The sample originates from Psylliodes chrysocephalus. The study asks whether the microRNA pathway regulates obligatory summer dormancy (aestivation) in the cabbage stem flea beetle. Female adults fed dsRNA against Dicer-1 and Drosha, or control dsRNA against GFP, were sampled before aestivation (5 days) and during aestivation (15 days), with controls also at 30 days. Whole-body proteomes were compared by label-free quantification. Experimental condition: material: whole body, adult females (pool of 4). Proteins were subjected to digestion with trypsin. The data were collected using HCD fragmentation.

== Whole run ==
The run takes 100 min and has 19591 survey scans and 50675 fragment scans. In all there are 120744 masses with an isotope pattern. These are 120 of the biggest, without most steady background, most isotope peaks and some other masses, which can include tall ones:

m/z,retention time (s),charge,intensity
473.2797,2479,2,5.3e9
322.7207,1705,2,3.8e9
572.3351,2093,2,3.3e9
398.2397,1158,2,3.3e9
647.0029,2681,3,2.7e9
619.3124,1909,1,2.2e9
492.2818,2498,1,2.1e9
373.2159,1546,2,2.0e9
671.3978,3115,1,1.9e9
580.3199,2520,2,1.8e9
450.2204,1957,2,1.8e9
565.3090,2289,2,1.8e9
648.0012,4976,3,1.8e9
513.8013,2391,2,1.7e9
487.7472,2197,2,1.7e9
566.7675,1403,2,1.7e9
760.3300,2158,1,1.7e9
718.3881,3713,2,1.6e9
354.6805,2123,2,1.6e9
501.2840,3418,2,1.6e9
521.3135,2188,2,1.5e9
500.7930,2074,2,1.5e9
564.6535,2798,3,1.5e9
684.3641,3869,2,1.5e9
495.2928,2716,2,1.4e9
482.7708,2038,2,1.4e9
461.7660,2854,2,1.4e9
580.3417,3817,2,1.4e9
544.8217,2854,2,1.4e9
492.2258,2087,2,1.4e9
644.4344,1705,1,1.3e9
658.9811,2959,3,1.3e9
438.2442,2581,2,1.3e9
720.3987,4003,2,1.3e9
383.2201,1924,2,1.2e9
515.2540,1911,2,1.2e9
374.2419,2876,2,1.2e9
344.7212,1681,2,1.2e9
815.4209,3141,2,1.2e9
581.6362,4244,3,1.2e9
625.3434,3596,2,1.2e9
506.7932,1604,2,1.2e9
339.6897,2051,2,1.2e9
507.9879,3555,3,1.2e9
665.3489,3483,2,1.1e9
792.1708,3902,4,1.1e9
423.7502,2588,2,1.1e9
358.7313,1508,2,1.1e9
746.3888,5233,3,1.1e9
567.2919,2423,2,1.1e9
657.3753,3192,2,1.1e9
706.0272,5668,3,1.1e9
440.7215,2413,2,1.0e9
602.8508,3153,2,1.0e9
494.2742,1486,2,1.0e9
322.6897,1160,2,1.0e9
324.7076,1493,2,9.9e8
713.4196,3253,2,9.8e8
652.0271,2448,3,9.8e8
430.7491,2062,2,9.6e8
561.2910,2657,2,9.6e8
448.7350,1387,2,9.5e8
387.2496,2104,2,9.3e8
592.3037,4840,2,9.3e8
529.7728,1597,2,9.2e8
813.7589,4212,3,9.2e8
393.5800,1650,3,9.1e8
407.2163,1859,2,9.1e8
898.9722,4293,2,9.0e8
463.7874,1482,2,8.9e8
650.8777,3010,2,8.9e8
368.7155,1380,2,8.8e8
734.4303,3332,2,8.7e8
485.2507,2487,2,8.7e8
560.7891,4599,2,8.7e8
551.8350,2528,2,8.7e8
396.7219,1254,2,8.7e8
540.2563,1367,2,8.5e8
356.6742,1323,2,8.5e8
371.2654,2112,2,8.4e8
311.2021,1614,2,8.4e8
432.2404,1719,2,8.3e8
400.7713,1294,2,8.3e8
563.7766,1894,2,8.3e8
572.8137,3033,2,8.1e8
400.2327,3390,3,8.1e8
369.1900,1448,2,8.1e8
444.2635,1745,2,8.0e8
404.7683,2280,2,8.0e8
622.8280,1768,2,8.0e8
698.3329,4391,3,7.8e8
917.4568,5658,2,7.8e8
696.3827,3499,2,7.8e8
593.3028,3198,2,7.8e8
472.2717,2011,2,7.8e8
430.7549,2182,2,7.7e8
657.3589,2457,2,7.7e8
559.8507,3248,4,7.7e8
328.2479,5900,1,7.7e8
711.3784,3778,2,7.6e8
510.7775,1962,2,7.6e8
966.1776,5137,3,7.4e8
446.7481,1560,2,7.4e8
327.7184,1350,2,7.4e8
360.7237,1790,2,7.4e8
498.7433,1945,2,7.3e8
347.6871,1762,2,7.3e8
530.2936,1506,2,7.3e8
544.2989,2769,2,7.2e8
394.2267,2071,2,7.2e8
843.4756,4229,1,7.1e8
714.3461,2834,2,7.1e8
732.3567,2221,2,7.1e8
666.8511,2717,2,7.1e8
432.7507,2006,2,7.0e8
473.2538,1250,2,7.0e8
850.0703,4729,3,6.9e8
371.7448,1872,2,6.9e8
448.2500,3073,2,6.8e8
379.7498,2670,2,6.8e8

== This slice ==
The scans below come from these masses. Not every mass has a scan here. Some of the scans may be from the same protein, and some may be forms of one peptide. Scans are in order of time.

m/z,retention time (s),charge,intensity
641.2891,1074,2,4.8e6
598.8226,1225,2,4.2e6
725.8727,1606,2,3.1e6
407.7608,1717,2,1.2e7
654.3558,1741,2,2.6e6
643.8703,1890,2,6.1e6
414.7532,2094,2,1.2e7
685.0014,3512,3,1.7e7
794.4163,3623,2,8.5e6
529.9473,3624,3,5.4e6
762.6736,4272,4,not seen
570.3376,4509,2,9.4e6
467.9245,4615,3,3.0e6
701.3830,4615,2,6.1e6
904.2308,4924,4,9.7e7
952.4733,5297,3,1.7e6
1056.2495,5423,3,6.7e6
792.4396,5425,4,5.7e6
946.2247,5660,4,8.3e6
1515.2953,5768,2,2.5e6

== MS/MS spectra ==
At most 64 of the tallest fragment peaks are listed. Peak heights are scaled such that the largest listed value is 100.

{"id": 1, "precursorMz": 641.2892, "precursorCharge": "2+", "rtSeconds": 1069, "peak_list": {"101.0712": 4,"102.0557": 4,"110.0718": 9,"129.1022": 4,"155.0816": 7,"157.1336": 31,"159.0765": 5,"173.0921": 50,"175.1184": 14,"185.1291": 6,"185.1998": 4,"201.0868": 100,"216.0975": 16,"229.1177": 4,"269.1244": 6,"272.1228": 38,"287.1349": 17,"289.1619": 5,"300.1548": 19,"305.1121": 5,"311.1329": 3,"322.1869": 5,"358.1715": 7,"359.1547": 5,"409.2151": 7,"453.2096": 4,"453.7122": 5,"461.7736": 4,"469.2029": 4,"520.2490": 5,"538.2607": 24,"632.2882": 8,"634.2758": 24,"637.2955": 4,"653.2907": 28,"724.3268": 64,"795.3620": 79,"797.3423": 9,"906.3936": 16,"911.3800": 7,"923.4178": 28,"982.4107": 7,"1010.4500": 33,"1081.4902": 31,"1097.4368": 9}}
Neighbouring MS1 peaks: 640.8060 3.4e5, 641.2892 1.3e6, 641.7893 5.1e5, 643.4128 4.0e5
Assignments:
  102.0557 imm E
  157.1336 a2
  175.1184 y1
  185.1291 b2
  289.1619 y2
  300.1548 b3
  632.2882 precursor-H2O^2+
  634.2758 y5
  797.3423 y6
  911.3800 y7
  982.4107 y8
  1097.4368 y9
Putative IDs:
#1 ALDANYSEENR: 0.99

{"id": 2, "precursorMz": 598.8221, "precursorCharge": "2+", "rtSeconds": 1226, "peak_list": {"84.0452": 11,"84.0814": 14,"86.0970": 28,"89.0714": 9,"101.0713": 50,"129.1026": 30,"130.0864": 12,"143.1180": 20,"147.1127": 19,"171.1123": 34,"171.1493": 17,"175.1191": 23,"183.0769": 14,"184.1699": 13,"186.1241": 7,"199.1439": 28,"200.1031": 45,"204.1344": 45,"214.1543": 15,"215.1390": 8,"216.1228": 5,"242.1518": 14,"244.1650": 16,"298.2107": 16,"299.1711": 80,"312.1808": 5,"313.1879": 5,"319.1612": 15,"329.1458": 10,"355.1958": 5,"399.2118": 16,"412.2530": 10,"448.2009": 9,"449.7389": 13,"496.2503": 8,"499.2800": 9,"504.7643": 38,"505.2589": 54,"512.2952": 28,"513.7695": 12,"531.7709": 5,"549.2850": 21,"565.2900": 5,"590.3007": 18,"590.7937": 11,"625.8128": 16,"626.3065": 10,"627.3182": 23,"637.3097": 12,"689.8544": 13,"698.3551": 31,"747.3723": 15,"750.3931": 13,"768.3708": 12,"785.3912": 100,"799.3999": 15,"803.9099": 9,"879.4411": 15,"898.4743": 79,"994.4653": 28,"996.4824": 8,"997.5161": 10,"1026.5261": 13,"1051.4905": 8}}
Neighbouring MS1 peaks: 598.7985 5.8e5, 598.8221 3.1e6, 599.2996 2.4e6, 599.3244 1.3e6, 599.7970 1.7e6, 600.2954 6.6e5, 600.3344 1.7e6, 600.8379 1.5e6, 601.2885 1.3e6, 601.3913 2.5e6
Assignments:
  84.0452 imm Q-NH3
  86.0970 imm L/I
  101.0713 imm Q
  143.1180 a2
  171.1123 b2
  175.1191 y1
  200.1031 int AQ
  214.1543 int QL-CO
  242.1518 int QL
  299.1711 b3
  312.1808 y2
  313.1879 int AQL
  399.2118 y3
  412.2530 b4
  449.7389 y8^2+
  499.2800 b5
  504.7643 y9-H2O^2+
  505.2589 y9-NH3^2+
  512.2952 y4
  513.7695 y9^2+
  549.2850 y10^2+
  590.3007 precursor-NH3^2+
  627.3182 y5
  698.3551 y6
  768.3708 y7-NH3
  785.3912 y7
  898.4743 y8
  1026.5261 y9
Putative IDs:
#1 VAQLSADLSHR: 0.99

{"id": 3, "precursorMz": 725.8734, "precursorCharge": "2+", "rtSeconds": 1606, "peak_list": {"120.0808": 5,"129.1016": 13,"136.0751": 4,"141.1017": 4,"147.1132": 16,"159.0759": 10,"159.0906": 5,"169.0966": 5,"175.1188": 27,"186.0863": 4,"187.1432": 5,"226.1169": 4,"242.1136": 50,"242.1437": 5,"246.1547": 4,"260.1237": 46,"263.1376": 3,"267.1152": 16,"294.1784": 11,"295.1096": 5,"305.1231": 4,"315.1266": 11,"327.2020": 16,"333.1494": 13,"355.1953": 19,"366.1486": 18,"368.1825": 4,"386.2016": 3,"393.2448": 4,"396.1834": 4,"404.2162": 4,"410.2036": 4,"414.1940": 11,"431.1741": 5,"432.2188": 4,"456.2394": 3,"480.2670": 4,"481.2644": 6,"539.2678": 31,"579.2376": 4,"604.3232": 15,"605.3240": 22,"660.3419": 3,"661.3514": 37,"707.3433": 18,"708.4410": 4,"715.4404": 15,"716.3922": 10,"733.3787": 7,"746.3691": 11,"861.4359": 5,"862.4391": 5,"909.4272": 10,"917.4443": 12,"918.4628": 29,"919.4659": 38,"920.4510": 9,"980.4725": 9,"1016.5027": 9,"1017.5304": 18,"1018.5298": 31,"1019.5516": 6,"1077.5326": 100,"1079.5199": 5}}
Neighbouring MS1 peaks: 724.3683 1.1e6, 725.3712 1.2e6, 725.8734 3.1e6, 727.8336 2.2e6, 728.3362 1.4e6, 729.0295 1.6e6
Assignments:
  136.0751 imm Y
  141.1017 int PA-CO
  159.0759 b2
  169.0966 int PA
  175.1188 y1
  242.1136 b3-H2O
  260.1237 b3
  355.1953 b4-H2O
  386.2016 y3-NH3
  539.2678 y9^2+
  746.3691 y6
  909.4272 y7
  919.4659 b9
  980.4725 y8
  1077.5326 y9
Putative IDs:
#1 SATLPAYSQQVER via the M+1 peak: 0.99

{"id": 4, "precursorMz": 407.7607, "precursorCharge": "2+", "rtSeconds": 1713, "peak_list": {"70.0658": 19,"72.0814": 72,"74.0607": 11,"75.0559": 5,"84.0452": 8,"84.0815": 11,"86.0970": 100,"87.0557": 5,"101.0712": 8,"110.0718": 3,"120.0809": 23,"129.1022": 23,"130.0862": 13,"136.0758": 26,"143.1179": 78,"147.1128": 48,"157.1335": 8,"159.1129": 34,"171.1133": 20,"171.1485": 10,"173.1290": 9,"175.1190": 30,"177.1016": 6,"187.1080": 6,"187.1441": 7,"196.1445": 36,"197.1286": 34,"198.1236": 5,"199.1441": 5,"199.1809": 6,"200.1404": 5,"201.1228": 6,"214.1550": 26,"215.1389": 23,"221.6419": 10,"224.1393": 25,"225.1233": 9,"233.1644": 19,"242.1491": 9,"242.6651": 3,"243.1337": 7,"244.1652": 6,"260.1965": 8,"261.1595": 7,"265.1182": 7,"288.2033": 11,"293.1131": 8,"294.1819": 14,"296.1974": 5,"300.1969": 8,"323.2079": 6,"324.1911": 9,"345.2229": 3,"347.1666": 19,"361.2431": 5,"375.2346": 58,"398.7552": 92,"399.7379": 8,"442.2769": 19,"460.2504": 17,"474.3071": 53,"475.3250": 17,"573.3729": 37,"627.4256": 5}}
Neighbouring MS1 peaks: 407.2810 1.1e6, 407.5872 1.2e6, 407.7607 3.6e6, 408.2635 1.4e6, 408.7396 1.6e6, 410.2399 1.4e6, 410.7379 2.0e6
Assignments:
  72.0814 imm V
  84.0452 imm Q-NH3
  86.0970 imm L/I
  101.0712 a1
  159.1129 int VS-CO
  171.1485 int VV-CO
  173.1290 int SI-CO
  175.1190 y1
  187.1080 int VS
  199.1441 int VV
  201.1228 int SI
  214.1550 a2
  224.1393 b2-H2O
  225.1233 b2-NH3
  242.1491 b2
  288.2033 y2
  323.2079 b3-H2O
  324.1911 b3-NH3
  375.2346 y3
  398.7552 precursor-H2O^2+
  474.3071 y4
  573.3729 y5
Putative IDs:
#1 QLVVSIR: 0.99

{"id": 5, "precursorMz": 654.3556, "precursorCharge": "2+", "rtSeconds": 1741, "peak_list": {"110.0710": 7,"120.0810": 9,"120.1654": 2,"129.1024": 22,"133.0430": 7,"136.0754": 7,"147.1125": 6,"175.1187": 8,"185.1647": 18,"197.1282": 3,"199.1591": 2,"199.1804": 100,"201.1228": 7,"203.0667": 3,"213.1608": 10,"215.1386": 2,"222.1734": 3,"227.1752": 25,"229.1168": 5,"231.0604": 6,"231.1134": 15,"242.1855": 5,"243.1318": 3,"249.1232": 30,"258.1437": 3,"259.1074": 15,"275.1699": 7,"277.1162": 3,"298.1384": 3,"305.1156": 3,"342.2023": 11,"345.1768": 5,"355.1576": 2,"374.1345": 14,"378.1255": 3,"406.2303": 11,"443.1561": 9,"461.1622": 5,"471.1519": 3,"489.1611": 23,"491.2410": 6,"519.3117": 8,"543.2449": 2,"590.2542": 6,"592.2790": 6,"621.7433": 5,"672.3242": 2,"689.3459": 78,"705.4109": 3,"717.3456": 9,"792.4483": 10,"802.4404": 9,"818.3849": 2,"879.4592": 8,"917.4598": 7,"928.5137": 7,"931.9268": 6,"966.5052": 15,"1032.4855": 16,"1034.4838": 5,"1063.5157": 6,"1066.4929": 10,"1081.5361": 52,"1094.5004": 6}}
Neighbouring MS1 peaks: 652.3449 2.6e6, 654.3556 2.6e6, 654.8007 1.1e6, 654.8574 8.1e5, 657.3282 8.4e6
Assignments:
  129.1024 y1-H2O
  147.1125 y1
  199.1804 a2
  227.1752 b2
  342.2023 b3
  406.2303 y4
  519.3117 y5
  672.3242 b7-H2O
  705.4109 y7
  792.4483 y8
  966.5052 y10
  1063.5157 y11-H2O
  1081.5361 y11
Putative IDs:
#1 LIDSSSSVISATK: 0.99

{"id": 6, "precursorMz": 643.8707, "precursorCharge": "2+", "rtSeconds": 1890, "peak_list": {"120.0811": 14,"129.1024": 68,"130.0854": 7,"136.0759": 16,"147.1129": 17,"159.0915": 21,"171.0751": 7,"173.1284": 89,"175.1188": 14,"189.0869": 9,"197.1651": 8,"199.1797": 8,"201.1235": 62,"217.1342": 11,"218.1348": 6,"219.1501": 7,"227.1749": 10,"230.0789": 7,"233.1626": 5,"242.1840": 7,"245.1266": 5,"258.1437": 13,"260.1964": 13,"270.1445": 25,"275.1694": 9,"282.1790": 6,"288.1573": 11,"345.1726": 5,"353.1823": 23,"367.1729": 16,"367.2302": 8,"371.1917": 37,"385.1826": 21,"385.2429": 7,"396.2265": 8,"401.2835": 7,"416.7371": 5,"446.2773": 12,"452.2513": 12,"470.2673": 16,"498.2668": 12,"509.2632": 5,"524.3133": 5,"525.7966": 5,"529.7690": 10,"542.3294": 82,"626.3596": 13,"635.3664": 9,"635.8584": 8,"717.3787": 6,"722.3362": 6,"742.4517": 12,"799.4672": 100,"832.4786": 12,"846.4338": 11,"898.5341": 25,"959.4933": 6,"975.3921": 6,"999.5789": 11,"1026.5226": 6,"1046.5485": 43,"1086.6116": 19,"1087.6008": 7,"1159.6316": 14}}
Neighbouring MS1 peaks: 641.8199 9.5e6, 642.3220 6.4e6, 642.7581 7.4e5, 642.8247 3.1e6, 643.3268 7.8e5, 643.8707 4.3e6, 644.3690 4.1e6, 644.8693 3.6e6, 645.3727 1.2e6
Assignments:
  129.1024 y1-H2O
  130.0854 y1-NH3
  147.1129 y1
  171.0751 int ST-H2O
  173.1284 a2
  189.0869 int ST
  201.1235 b2
  258.1437 y2-NH3
  270.1445 b3-H2O
  275.1694 y2
  288.1573 b3
  371.1917 b4-H2O
  396.2265 int PGLQ
  470.2673 b5-H2O
  542.3294 y5
  626.3596 b7-H2O
  635.3664 precursor-NH3^2+
  742.4517 y7
  799.4672 y8
  898.5341 y9
  999.5789 y10
  1086.6116 y11
Putative IDs:
#1 SLSTVGVTPGLQK: 0.99

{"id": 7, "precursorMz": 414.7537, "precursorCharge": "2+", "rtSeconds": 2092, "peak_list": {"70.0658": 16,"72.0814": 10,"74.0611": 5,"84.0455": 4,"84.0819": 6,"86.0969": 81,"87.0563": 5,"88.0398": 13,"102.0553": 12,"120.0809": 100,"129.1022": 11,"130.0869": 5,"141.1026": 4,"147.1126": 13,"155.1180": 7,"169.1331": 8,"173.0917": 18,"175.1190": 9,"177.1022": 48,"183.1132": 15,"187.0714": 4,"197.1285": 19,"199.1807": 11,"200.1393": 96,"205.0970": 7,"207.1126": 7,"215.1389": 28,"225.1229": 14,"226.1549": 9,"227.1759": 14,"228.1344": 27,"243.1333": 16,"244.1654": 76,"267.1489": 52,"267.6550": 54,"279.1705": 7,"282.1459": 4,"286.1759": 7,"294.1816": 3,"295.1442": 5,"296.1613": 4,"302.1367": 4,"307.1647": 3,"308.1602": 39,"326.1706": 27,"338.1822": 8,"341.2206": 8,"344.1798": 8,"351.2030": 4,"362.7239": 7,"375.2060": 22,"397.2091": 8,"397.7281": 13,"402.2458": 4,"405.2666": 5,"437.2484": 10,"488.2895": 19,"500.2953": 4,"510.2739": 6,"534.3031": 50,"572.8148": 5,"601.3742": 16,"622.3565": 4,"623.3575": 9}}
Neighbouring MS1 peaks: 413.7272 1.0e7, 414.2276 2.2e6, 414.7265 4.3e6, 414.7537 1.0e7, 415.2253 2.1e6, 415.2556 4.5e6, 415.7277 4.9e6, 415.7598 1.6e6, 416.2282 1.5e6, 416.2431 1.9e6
Assignments:
  70.0658 imm P
  84.0819 imm K-NH3
  86.0969 imm L/I
  87.0563 a1
  129.1022 y1-H2O
  130.0869 y1-NH3
  147.1126 y1
  200.1393 a2
  226.1549 y2-H2O
  228.1344 b2
  244.1654 y2
  341.2206 b3
  375.2060 y3
  488.2895 y4
  601.3742 y5
Putative IDs:
#1 NLIIMPK: 0.85
#2 anything else: 0.15

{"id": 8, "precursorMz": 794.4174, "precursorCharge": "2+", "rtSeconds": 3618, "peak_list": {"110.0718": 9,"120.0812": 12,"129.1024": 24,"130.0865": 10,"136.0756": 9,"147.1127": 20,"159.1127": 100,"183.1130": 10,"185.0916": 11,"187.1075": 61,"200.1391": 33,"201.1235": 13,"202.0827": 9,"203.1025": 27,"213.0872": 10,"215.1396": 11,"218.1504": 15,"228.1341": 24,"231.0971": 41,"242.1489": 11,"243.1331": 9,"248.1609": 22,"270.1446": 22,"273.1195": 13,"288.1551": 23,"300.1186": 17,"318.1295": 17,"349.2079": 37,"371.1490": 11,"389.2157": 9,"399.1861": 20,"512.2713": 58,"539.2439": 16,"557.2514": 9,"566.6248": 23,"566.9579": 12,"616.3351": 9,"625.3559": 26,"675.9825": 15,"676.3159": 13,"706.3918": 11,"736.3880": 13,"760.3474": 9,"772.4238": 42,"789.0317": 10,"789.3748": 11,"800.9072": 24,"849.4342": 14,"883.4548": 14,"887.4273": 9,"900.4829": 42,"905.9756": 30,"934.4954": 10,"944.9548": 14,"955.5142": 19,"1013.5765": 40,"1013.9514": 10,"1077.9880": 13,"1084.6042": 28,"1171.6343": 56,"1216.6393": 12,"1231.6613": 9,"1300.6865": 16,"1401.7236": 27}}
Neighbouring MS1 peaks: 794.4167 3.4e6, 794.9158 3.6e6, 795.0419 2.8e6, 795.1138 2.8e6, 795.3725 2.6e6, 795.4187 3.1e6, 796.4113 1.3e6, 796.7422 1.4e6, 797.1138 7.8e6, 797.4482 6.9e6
Assignments:
  120.0812 imm F
  129.1024 y1-H2O
  130.0865 y1-NH3
  136.0756 imm Y
  147.1127 y1
  159.1127 a2
  183.1130 int VT-H2O
  185.0916 int TT-H2O
  187.1075 b2
  201.1235 int VT
  203.1025 int TT
  213.0872 int TE-H2O
  231.0971 int TE
  242.1489 int LQ
  248.1609 y2
  270.1446 b3-H2O
  288.1551 b3
  300.1186 int TES-H2O
  318.1295 int TES
  349.2079 y3
  389.2157 int LQF
  399.1861 b4-H2O
  512.2713 y4
  557.2514 b6-H2O
  625.3559 y5
  772.4238 y6
  883.4548 y7-NH3
  900.4829 y7
  1084.6042 y9
  1171.6343 y10
  1300.6865 y11
  1401.7236 y12
Putative IDs:
#1 SVTESALQFIYTTK: 0.99

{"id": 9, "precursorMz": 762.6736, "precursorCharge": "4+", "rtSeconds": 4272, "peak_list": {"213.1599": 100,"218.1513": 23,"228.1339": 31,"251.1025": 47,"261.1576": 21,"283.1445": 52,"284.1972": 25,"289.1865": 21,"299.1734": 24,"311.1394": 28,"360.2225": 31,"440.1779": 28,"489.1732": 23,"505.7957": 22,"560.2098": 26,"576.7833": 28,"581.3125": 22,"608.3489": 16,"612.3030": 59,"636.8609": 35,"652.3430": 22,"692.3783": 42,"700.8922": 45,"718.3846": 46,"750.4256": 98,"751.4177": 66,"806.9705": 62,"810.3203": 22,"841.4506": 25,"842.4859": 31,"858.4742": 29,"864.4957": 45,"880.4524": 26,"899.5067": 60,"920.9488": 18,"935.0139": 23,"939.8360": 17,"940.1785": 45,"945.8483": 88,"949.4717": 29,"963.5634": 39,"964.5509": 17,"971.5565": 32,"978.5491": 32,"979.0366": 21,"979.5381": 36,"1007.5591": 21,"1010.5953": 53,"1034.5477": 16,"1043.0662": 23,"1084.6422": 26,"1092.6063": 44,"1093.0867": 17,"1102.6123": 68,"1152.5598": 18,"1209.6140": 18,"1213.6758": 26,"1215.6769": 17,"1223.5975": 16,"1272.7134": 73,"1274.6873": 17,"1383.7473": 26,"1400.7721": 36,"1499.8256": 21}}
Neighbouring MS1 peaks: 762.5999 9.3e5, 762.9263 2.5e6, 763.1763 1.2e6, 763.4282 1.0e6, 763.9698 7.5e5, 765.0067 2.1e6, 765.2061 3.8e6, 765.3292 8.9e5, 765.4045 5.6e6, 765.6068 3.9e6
Assignments:
  213.1599 b2
  218.1513 y2
  228.1339 int VQ
  284.1972 b3
  289.1865 y3
  299.1734 int NAL
  360.2225 y4
  581.3125 b12-H2O^2+
  608.3489 y12^2+
  636.8609 y13^2+
  692.3783 y14-NH3^2+
  700.8922 y14^2+
  718.3846 b15^2+
  750.4256 y15^2+
  751.4177 b8
  806.9705 y16^2+
  842.4859 y17^2+
  864.4957 b9
  899.5067 y18^2+
  935.0139 y19^2+
  945.8483 y29^3+
  963.5634 b10
  978.5491 y20^2+
  1034.5477 y21-NH3^2+
  1043.0662 y21^2+
  1092.6063 b11
  1102.6123 y11
  1215.6769 y12
  1272.7134 y13
  1383.7473 y14-NH3
  1400.7721 y14
  1499.8256 y15
Putative IDs:
#1 LVAAATHSLVESANALVQGLGSEDKLIAAAK: 0.99

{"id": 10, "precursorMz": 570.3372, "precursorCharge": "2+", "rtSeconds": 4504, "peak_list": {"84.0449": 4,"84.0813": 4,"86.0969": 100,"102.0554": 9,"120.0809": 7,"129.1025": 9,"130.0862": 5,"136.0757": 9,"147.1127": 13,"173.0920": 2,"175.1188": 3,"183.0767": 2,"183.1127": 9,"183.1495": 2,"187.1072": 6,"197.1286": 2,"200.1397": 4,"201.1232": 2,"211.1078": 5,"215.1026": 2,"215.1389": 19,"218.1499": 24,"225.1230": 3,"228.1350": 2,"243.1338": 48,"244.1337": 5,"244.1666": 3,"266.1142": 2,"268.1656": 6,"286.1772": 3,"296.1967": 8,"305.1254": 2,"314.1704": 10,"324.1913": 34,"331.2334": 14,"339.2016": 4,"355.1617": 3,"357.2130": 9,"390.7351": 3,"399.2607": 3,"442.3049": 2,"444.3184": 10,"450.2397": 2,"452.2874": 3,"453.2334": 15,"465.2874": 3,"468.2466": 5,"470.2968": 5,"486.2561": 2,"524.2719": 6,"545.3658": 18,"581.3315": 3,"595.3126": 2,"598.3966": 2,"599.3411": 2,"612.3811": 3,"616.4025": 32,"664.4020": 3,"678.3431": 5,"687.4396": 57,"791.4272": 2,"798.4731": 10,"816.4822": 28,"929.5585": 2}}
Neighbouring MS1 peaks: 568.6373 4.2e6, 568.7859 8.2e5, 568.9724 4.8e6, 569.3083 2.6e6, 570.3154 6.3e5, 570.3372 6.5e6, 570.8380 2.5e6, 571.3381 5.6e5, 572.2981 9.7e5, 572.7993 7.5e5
Assignments:
  84.0449 a1
  84.0813 imm K-NH3
  86.0969 imm L/I
  102.0554 imm E
  129.1025 y1-H2O
  130.0862 y1-NH3
  147.1127 y1
  173.0920 int AT
  183.1127 a2
  197.1286 int TL-H2O
  200.1397 y2-H2O
  201.1232 y2-NH3
  211.1078 b2
  215.1389 int TL
  218.1499 y2
  225.1230 int LE-H2O
  243.1338 int LE
  268.1656 int ATL-H2O
  286.1772 int ATL
  296.1967 a3
  314.1704 int LEA
  324.1913 b3
  331.2334 y3
  357.2130 int AATL
  399.2607 int ATLI
  444.3184 y4
  453.2334 b4
  465.2874 y9^2+
  524.2719 b5
  545.3658 y5
  595.3126 b6
  598.3966 y6-H2O
  616.4025 y6
  678.3431 b7-H2O
  687.4396 y7
  791.4272 b8-H2O
  798.4731 y8-H2O
  816.4822 y8
  929.5585 y9
Putative IDs:
#1 [Gln->pyro-Glu]-QVLEAATLIAK: 0.99

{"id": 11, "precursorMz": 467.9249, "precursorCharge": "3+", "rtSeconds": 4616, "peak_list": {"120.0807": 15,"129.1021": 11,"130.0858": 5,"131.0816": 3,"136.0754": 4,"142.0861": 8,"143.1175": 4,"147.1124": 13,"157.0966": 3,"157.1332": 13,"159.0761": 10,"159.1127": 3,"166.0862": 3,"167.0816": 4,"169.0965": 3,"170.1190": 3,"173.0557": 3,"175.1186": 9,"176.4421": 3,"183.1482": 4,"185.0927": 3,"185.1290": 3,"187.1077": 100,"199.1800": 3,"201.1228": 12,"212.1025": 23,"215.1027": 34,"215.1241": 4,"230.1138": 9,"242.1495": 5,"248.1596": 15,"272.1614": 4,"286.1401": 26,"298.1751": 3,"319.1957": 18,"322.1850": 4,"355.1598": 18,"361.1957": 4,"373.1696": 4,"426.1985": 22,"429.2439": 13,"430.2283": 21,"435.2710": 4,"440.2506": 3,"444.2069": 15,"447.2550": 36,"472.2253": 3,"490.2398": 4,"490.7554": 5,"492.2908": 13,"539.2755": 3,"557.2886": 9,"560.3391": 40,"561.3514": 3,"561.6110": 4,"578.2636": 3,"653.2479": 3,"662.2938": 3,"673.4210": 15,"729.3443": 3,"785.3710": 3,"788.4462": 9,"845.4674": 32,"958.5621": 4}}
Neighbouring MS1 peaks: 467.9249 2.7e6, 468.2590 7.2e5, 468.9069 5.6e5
Assignments:
  129.1021 y1-H2O
  130.0858 y1-NH3
  131.0816 int AS-CO
  147.1124 y1
  157.1332 int AL-CO
  159.0761 int AS
  173.0557 int GD
  185.1290 int AL
  187.1077 a2
  212.1025 int ASA-H2O
  215.1027 b2
  215.1241 y4-H2O^2+
  230.1138 int ASA
  242.1495 int IQ
  248.1596 y2
  272.1614 y5-NH3^2+
  286.1401 b3
  319.1957 y3
  355.1598 b4-H2O
  373.1696 b4
  426.1985 b5-H2O
  429.2439 y4-H2O
  430.2283 y4-NH3
  444.2069 b5
  447.2550 y4
  539.2755 b6-H2O
  557.2886 b6
  560.3391 y5
  673.4210 y6
  729.3443 b8
  788.4462 y7
  845.4674 y8
  958.5621 y9
Putative IDs:
#1 DVASALGDLIQATK: 0.99

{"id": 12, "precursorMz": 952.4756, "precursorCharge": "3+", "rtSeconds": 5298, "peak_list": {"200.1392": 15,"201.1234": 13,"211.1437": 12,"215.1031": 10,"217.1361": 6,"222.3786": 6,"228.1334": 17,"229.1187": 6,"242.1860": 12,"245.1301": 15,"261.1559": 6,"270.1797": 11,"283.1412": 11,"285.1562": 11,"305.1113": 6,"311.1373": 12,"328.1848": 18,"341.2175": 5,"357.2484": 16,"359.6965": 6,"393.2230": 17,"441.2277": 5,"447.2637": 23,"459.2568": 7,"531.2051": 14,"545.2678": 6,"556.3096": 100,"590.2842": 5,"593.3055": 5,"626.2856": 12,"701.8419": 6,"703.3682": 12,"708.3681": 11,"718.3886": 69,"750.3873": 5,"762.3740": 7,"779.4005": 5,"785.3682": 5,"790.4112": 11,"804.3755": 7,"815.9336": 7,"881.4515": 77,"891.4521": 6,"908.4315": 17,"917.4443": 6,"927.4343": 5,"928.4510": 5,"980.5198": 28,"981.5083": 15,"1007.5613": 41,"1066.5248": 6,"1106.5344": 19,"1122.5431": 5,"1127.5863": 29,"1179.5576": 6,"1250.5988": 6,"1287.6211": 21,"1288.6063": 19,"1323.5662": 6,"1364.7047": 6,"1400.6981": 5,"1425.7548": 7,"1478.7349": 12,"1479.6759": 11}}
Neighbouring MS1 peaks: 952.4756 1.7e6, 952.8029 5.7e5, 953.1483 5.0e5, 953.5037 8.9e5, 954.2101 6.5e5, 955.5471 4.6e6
Assignments:
  215.1031 b2
  261.1559 y2
  459.2568 y4
  531.2051 b5
  545.2678 y10-NH3^2+
  556.3096 y5
  790.4112 y7
  891.4521 y8
  927.4343 b9-H2O
Putative IDs:
#1 DVDNSITSIIEWSSSINTTSFPPTNK via the M+2 peak: 0.90

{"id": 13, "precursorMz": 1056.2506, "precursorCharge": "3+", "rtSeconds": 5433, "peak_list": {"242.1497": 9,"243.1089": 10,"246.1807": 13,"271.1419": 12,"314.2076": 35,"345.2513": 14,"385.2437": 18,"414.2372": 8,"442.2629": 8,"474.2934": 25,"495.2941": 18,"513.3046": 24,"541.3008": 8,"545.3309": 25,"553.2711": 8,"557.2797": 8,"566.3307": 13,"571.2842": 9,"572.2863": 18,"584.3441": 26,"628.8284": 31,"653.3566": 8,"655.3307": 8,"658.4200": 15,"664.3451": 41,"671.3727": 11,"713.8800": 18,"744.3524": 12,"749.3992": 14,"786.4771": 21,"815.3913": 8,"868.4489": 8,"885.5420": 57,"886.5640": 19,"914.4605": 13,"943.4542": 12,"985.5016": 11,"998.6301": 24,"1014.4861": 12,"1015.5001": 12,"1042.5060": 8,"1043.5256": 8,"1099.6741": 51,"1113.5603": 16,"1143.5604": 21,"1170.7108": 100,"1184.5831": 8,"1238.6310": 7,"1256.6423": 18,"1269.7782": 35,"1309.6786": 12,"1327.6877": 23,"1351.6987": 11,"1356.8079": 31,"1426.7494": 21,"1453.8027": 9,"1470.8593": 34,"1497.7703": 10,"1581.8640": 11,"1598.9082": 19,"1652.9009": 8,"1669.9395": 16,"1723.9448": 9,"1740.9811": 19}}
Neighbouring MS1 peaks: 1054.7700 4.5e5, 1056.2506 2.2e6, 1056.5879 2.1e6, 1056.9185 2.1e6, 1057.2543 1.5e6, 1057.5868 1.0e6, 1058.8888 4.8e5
Assignments:
  242.1497 int QL
  243.1089 int QN
  246.1807 y2
  271.1419 int AAQ
  314.2076 b3
  345.2513 y3
  385.2437 b4
  442.2629 b5
  474.2934 y4
  495.2941 b6-H2O
  513.3046 b6
  545.3309 y5
  566.3307 b7-H2O
  584.3441 b7
  653.3566 b8-H2O
  658.4200 y6
  671.3727 b8
  786.4771 y7
  868.4489 b10-H2O
  885.5420 y8
  998.6301 y9
  1015.5001 b11
  1099.6741 y10
  1143.5604 b12
  1170.7108 y11
  1238.6310 b13-H2O
  1256.6423 b13
  1269.7782 y12
  1309.6786 b14-H2O
  1327.6877 b14
  1356.8079 y13
  1426.7494 b15
  1453.8027 y14-NH3
  1470.8593 y14
  1497.7703 b16
  1581.8640 y15-NH3
  1598.9082 y15
  1652.9009 y16-NH3
  1669.9395 y16
  1723.9448 y17-NH3
  1740.9811 y17
Putative IDs:
#1 TLVAGAASSQEQLAVAAQNSVATIVQLAEVVK: 0.99

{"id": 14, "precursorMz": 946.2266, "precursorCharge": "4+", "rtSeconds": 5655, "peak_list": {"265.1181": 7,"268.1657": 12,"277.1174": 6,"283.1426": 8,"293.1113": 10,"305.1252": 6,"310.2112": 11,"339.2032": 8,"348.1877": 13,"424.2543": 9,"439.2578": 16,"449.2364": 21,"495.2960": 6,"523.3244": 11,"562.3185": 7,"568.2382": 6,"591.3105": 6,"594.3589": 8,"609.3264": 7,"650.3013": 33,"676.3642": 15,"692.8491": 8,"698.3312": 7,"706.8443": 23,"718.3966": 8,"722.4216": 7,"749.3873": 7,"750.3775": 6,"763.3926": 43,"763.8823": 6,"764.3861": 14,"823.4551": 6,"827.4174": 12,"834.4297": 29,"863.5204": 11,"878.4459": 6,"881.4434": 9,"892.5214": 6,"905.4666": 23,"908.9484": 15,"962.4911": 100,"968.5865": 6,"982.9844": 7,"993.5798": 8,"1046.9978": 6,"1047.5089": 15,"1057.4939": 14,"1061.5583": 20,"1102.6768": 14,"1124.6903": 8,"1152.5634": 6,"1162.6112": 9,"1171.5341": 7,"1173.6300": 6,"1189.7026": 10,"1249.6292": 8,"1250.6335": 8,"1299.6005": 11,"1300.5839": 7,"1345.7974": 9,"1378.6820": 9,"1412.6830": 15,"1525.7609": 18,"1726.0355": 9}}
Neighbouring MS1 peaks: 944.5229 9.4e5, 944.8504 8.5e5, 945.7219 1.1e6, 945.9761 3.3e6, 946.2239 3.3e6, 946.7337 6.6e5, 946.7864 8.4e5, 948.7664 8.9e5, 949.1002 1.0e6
Assignments:
  265.1181 a2
  277.1174 int FE
  293.1113 b2
  310.2112 int PLV
  348.1877 y3
  439.2578 int EPLV
  449.2364 y4
  562.3185 y5
  568.2382 int QYFE
  650.3013 b12^2+
  676.3642 y6
  698.3312 b13-NH3^2+
  706.8443 b13^2+
  763.3926 y7
  827.4174 b15^2+
  834.4297 y8
  905.4666 y9
  908.9484 b16^2+
  962.4911 y10
  1046.9978 b18^2+
  1057.4939 b10
  1061.5583 y11
  1162.6112 y12
  1171.5341 b11
  1249.6292 y13
  1250.6335 y13 iso1
  1299.6005 b12
  1378.6820 y14
  1412.6830 b13
  1525.7609 b14
Putative IDs:
#1 YEAESIGHAVNQLIQYFEPLVESTVGAASNLTNSK via the M+2 peak: 0.99

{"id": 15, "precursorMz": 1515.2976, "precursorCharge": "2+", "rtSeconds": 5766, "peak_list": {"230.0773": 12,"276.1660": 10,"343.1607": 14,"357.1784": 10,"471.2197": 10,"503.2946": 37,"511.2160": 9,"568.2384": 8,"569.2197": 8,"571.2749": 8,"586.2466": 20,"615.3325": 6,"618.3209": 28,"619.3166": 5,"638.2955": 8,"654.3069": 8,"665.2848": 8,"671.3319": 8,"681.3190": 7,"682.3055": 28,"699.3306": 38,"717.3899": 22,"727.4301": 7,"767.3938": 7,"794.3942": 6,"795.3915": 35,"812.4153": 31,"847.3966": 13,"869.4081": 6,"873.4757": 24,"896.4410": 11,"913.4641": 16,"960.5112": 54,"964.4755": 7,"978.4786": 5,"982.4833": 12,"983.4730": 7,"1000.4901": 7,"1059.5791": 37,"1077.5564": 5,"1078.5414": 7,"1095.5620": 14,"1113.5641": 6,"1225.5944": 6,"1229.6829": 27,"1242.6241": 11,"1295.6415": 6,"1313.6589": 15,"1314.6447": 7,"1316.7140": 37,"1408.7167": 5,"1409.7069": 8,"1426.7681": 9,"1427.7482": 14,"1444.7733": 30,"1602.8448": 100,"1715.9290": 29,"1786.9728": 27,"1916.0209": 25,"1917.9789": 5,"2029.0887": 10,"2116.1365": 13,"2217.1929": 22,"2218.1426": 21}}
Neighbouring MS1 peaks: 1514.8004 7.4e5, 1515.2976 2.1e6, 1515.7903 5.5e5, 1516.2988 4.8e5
Assignments:
  230.0773 b2
  276.1660 y2
  343.1607 b3
  357.1784 int LQD
  471.2197 b4
  503.2946 y4
  568.2384 b5-H2O
  569.2197 b5-NH3
  586.2466 b5
  618.3209 y5
  671.3319 a6
  681.3190 b6-H2O
  682.3055 b6-NH3
  699.3306 b6
  717.3899 y6
  795.3915 b7-NH3
  812.4153 b7
  873.4757 y8
  896.4410 b8-NH3
  913.4641 b8
  960.5112 y9
  982.4833 b9-H2O
  983.4730 b9-NH3
  1000.4901 b9
  1059.5791 y10
  1095.5620 b10-H2O
  1225.5944 b11-NH3
  1229.6829 y12
  1242.6241 b11
  1295.6415 b12-H2O
  1313.6589 b12
  1316.7140 y13
  1408.7167 b13-H2O
  1409.7069 b13-NH3
  1427.7482 y14-NH3
  1444.7733 y14
  1602.8448 y16
  1715.9290 y17
  1786.9728 y18
  1916.0209 y19
  2029.0887 y20
  2116.1365 y21
  2217.1929 y22
Putative IDs:
#1 DNLQDLITSLEAISAQSGIVSGVVDNLTR via the M+1 peak: 0.99

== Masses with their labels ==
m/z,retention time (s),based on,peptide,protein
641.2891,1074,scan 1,ALDANYSEENR,Talin-2 (A0A9P0D632)
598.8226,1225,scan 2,VAQLSADLSHR,Talin-2 (A0A9P0D632)
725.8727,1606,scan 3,SATLPAYSQQVER via the M+1 peak,Talin-2 (A0A9P0D632)
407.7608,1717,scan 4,QLVVSIR,Talin-2 (A0A9P0D632)
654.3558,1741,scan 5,LIDSSSSVISATK,Talin-2 (A0A9P0D632)
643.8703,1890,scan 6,SLSTVGVTPGLQK,Talin-2 (A0A9P0D632)
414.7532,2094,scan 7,NLIIMPK,Talin-2 (A0A9P0D632)
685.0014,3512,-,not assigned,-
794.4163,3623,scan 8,SVTESALQFIYTTK,Talin-2 (A0A9P0D632)
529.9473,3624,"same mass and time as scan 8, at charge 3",SVTESALQFIYTTK,Talin-2 (A0A9P0D632)
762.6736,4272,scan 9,LVAAATHSLVESANALVQGLGSEDKLIAAAK,Talin-2 (A0A9P0D632)
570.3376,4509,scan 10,[Gln->pyro-Glu]-QVLEAATLIAK,Talin-2 (A0A9P0D632)
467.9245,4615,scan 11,DVASALGDLIQATK,Talin-2 (A0A9P0D632)
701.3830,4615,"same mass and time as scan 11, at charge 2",DVASALGDLIQATK,Talin-2 (A0A9P0D632)
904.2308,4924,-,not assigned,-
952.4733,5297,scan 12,DVDNSITSIIEWSSSINTTSFPPTNK via the M+2 peak,Talin-2 (A0A9P0D632)
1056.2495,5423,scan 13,TLVAGAASSQEQLAVAAQNSVATIVQLAEVVK,Talin-2 (A0A9P0D632)
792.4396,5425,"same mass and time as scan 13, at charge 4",TLVAGAASSQEQLAVAAQNSVATIVQLAEVVK,Talin-2 (A0A9P0D632)
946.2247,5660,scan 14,YEAESIGHAVNQLIQYFEPLVESTVGAASNLTNSK via the M+2 peak,Talin-2 (A0A9P0D632)
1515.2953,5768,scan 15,DNLQDLITSLEAISAQSGIVSGVVDNLTR via the M+1 peak,Talin-2 (A0A9P0D632)

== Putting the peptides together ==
- Scans 1, 2, 3, 4, 5, 6, 7, 8, 9, 10, 11, 12, 13, 14 and 15: 15 peptides of Talin-2 (PSYICH_LOCUS14856, A0A9P0D632). These scans cover residues 1191-1203, 1224-1249, 1505-1515, 1560-1570, 1621-1640, 1661-1667, 1707-1719, 1737-1771, 1782-1795, 1819-1847, 1900-1910, 2050-2081, 2104-2117 and 2417-2447 of its 2836 residues.